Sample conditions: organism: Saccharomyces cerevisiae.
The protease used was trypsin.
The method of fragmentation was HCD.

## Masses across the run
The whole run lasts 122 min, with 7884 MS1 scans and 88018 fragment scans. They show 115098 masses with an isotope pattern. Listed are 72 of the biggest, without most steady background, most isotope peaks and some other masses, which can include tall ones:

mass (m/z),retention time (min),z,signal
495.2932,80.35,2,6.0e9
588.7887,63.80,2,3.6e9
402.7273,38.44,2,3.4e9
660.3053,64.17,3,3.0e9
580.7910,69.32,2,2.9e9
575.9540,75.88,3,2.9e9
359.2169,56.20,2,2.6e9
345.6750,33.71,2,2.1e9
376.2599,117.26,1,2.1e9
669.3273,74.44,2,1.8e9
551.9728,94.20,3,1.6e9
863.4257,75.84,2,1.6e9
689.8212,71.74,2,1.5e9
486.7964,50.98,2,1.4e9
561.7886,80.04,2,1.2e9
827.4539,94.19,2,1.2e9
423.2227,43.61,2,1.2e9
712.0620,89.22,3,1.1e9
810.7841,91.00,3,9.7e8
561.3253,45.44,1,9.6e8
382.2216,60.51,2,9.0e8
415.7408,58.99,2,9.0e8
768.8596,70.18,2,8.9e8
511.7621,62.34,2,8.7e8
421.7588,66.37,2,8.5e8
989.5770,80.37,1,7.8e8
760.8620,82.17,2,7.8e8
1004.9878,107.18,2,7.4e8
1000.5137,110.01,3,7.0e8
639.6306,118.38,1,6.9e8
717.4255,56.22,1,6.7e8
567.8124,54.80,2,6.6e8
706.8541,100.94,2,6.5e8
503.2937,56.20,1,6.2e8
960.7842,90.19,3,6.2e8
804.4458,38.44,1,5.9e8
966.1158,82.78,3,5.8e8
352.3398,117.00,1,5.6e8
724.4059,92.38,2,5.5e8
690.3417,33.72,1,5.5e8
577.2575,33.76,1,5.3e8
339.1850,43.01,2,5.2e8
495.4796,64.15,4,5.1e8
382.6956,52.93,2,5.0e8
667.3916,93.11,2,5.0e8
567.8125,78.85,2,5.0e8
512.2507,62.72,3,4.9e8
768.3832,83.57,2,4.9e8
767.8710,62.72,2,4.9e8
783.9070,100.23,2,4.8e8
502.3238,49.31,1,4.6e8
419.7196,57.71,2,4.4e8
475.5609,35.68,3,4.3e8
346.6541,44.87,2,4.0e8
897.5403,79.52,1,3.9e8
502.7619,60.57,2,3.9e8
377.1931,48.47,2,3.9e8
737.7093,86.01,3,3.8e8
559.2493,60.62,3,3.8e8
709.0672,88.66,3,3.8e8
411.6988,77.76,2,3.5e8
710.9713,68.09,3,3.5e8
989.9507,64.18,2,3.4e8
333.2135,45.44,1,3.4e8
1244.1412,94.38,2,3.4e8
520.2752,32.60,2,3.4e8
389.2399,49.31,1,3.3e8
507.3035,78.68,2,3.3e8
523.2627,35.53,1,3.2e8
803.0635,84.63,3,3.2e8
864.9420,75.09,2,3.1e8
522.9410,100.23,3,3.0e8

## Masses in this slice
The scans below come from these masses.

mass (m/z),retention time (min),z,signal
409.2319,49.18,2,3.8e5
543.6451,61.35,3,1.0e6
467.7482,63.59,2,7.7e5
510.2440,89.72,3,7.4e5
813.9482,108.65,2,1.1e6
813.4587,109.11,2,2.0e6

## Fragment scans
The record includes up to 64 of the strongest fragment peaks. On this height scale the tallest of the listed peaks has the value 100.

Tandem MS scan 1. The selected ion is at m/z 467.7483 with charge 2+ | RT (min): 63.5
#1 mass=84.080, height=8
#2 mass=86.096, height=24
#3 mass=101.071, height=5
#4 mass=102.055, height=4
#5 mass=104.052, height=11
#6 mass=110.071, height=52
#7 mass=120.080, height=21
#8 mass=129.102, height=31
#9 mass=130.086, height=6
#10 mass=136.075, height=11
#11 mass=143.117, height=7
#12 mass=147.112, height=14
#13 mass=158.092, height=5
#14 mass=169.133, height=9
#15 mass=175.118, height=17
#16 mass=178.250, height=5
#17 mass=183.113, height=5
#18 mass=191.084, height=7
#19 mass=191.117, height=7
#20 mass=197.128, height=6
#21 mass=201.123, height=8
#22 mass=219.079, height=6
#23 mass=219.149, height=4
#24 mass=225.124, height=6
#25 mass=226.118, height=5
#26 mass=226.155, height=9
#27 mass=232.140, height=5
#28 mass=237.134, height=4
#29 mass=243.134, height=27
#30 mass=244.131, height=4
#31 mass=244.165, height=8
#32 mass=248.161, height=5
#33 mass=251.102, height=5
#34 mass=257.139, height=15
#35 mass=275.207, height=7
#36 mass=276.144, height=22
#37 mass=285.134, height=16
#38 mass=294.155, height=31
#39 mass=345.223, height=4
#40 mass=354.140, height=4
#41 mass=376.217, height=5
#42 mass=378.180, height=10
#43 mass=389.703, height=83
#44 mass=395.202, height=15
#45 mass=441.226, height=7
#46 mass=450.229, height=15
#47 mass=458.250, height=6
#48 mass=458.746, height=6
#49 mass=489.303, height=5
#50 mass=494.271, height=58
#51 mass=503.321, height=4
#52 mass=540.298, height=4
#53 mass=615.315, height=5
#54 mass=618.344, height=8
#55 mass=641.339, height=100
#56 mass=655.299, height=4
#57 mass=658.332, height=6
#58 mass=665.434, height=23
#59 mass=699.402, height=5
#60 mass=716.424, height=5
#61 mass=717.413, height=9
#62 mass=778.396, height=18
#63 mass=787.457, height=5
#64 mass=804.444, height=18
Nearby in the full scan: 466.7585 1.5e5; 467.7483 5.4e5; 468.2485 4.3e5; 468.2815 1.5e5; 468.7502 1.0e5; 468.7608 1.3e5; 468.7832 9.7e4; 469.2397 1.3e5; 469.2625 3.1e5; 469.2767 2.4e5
Proposed sequence: GVHFVYGR [99%]
Fragment assignments: 110.07 [immonium H], 120.08 [immonium F], 129.10 [a2], 136.08 [immonium Y], 158.09 [y1-NH3], 175.12 [y1], 232.14 [y2], 237.13 [int VH], 257.14 [int HF-CO], 276.14 [b3-H2O], 285.13 [int HF], 294.16 [b3], 378.18 [y3-NH3], 389.70 [y6 2+], 395.20 [y3], 441.23 [b4], 458.75 [p-H2O 2+], 494.27 [y4], 641.34 [y5], 778.40 [y6]

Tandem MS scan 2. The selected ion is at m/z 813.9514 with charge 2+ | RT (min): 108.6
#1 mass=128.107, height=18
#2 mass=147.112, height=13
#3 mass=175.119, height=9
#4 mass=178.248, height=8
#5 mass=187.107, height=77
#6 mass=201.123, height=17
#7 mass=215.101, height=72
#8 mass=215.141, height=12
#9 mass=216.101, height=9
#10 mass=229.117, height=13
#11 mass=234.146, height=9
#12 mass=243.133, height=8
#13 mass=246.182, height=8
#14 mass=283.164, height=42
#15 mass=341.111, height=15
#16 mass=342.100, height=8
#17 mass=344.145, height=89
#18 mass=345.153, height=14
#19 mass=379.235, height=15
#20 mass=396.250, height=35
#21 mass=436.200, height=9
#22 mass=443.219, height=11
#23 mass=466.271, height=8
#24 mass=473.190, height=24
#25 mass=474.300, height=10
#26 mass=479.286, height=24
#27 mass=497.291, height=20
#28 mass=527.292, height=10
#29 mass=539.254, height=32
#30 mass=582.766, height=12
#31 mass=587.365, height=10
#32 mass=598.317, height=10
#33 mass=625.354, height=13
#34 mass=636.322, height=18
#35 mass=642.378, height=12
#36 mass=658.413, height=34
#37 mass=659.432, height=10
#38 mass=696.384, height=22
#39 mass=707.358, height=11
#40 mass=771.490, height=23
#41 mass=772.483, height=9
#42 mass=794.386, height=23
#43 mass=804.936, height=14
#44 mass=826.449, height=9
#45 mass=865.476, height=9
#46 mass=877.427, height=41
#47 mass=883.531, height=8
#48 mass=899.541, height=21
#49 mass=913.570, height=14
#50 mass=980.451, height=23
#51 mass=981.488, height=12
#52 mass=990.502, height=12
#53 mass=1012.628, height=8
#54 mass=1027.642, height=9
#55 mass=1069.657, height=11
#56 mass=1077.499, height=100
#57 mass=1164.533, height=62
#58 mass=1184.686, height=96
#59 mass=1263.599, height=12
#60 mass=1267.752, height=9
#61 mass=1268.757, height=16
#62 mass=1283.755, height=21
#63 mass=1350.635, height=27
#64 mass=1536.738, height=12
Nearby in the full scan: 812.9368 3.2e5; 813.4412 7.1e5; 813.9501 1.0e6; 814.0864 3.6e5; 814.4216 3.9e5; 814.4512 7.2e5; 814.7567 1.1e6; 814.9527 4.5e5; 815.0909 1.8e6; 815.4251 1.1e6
Proposed sequence: DVEVN(+0.98)GLQIALDLVK [99%]
Fragment assignments: 147.11 [y1], 187.11 [a2], 215.10 [b2], 246.18 [y2], 344.15 [b3], 443.22 [b4], 474.30 [y4], 587.37 [y5], 642.38 [y12 2+], 658.41 [y6], 771.49 [y7], 804.94 [p-H2O 2+], 899.54 [y8], 1012.63 [y9], 1069.66 [y10], 1184.69 [y11], 1283.76 [y12]

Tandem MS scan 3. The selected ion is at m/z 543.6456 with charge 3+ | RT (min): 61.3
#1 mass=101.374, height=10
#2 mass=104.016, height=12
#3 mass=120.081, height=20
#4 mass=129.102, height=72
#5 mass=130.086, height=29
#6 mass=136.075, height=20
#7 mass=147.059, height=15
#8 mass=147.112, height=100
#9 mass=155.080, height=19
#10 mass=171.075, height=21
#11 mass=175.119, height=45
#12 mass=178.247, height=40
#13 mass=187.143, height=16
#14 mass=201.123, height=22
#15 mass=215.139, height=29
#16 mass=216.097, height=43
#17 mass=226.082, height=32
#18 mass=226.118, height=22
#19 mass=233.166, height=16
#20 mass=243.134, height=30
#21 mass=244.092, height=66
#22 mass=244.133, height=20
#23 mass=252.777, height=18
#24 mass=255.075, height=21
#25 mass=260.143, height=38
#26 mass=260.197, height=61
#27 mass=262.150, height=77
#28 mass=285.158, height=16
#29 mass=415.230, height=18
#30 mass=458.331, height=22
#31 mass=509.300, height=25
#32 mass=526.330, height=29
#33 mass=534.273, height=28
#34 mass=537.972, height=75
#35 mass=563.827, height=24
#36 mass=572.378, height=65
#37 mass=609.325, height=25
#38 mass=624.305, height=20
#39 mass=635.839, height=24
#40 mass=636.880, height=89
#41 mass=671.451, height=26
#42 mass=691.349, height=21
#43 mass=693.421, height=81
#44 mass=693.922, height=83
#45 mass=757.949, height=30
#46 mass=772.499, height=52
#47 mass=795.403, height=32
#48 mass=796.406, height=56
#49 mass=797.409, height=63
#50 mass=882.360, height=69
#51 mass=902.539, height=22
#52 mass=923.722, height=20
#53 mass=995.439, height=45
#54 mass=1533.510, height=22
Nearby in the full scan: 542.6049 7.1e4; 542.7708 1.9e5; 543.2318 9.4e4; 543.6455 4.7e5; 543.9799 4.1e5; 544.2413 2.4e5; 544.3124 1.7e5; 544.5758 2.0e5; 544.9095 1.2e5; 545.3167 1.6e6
Proposed sequence: NEIKDKETVNVVLK [99%]
Fragment assignments: 129.10 [y1-H2O], 130.09 [y1-NH3], 147.11 [y1], 201.12 [int TV], 215.14 [int EI-CO], 216.10 [a2], 226.08 [b2-H2O], 243.13 [int EI], 244.09 [b2], 260.20 [y2], 458.33 [y4], 537.97 [p-NH3 3+], 563.83 [y10-H2O 2+], 572.38 [y5], 635.84 [b11 2+], 636.88 [y11 2+], 671.45 [y6], 693.42 [y12 2+], 693.92 [y12 2+ isotope], 757.95 [y13 2+], 772.50 [y7]

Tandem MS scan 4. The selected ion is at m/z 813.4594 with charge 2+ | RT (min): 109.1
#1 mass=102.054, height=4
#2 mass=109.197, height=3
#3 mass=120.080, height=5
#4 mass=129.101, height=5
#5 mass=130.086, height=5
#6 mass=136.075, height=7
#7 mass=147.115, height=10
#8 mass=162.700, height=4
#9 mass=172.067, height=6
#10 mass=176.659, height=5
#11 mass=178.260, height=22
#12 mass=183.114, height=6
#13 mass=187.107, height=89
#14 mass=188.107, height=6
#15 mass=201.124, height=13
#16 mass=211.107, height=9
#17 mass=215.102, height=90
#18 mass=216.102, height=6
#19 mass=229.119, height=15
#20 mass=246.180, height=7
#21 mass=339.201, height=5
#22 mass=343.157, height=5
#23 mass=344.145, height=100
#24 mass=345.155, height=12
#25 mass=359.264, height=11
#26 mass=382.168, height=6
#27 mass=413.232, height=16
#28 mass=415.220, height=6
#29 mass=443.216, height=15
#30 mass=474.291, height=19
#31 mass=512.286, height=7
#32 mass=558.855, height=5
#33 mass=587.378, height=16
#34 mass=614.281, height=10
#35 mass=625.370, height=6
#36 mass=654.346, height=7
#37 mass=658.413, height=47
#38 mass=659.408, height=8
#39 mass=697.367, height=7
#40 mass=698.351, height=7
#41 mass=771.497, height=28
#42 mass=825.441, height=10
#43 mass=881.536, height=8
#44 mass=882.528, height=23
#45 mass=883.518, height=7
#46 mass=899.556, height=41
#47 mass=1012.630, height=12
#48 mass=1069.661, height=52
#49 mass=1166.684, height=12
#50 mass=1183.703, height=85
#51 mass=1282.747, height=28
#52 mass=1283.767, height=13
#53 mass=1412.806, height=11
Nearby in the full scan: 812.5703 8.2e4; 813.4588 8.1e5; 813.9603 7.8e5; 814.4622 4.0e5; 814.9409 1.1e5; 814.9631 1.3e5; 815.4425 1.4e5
Against scan 2, this peptide measures about 0.98 Da lighter. Shared peaks include scan 2's y2, y4, y5, y6, y7, y8, y9 and y10. Moved by the same mass: scan 2's y11 to 1183.70.
Proposed sequence: DVEVNGLQIALDLVK [99%]
Fragment assignments: 102.05 [immonium E], 129.10 [y1-H2O], 130.09 [y1-NH3], 147.12 [y1], 187.11 [a2], 201.12 [int VE-CO], 211.11 [int VE-H2O], 215.10 [b2], 229.12 [int VE], 246.18 [y2], 344.15 [b3], 359.26 [y3], 415.22 [a4], 443.22 [b4], 474.29 [y4], 587.38 [y5], 614.28 [b6], 658.41 [y6], 771.50 [y7], 881.54 [y8-H2O], 882.53 [y8-NH3], 899.56 [y8], 1012.63 [y9], 1069.66 [y10], 1166.68 [y11-NH3], 1183.70 [y11]

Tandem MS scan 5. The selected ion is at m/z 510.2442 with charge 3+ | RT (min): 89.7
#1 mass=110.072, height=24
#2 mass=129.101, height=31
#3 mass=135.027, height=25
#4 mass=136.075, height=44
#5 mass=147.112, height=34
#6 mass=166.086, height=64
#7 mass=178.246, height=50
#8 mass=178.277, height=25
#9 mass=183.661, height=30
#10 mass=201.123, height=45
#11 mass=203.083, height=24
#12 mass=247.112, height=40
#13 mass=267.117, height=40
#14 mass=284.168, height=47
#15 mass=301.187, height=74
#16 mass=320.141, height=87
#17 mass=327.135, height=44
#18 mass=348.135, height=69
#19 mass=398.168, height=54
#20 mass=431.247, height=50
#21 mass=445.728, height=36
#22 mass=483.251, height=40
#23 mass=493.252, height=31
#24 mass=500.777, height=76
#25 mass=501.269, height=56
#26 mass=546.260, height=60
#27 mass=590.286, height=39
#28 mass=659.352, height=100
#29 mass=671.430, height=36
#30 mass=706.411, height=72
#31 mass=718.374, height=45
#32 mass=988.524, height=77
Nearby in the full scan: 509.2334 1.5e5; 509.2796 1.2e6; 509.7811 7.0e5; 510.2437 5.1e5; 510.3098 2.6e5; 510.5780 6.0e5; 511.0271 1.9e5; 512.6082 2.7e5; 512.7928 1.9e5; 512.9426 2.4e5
Proposed sequence: VM(+15.99)MYSEILDFHK [95%]
Fragment assignments: 110.07 [immonium H], 129.10 [y1-H2O], 136.08 [immonium Y], 147.11 [y1], 247.11 [b2], 284.17 [y2], 431.25 [y3], 546.26 [y4], 659.35 [y5], 988.52 [y8]

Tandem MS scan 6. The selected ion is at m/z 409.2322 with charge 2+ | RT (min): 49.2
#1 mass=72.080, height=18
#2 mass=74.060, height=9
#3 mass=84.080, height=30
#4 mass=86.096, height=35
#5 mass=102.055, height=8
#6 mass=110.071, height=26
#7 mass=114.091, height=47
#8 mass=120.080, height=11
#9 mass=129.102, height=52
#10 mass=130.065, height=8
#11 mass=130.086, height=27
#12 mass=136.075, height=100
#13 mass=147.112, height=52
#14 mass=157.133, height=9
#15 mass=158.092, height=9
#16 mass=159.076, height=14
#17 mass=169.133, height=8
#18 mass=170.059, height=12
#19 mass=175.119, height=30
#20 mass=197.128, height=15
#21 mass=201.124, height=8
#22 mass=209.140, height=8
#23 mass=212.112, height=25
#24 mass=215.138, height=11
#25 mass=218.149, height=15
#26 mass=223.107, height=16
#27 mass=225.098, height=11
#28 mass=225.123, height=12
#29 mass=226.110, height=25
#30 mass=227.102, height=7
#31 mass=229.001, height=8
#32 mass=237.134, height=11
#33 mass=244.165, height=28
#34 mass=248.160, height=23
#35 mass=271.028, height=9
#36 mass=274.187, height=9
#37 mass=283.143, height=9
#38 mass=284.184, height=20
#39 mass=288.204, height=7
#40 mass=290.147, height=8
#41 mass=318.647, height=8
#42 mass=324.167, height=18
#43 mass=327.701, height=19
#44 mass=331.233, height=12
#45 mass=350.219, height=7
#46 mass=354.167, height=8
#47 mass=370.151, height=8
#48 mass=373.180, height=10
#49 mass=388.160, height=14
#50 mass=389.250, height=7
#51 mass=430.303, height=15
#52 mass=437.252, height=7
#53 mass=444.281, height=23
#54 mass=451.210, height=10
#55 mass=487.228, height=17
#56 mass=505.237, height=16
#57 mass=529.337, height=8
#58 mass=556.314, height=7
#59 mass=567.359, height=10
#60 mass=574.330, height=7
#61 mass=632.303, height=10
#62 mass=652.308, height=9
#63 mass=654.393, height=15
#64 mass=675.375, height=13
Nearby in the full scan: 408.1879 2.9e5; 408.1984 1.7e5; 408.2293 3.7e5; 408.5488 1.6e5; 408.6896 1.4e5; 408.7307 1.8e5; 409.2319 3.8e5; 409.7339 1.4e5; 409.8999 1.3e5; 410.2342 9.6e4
Proposed sequence: YSHVIAK [99%]
Fragment assignments: 72.08 [immonium V], 84.08 [immonium K-NH3], 86.10 [immonium L/I], 110.07 [immonium H], 129.10 [y1-H2O], 130.09 [y1-NH3], 136.08 [immonium Y], 147.11 [y1], 201.12 [y2-NH3], 218.15 [y2], 223.11 [a2], 284.18 [y5 2+], 324.17 [int SHV], 327.70 [y6 2+], 331.23 [y3], 350.22 [int HVI], 370.15 [b3-H2O], 388.16 [b3], 430.30 [y4], 437.25 [int SHVI], 487.23 [b4], 567.36 [y5], 654.39 [y6]

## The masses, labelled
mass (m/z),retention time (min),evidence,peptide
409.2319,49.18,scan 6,YSHVIAK
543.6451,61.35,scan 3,NEIKDKETVNVVLK
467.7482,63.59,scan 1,GVHFVYGR
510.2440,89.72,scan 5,VM(+15.99)MYSEILDFHK
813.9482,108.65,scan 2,DVEVN(+0.98)GLQIALDLVK
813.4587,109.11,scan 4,DVEVNGLQIALDLVK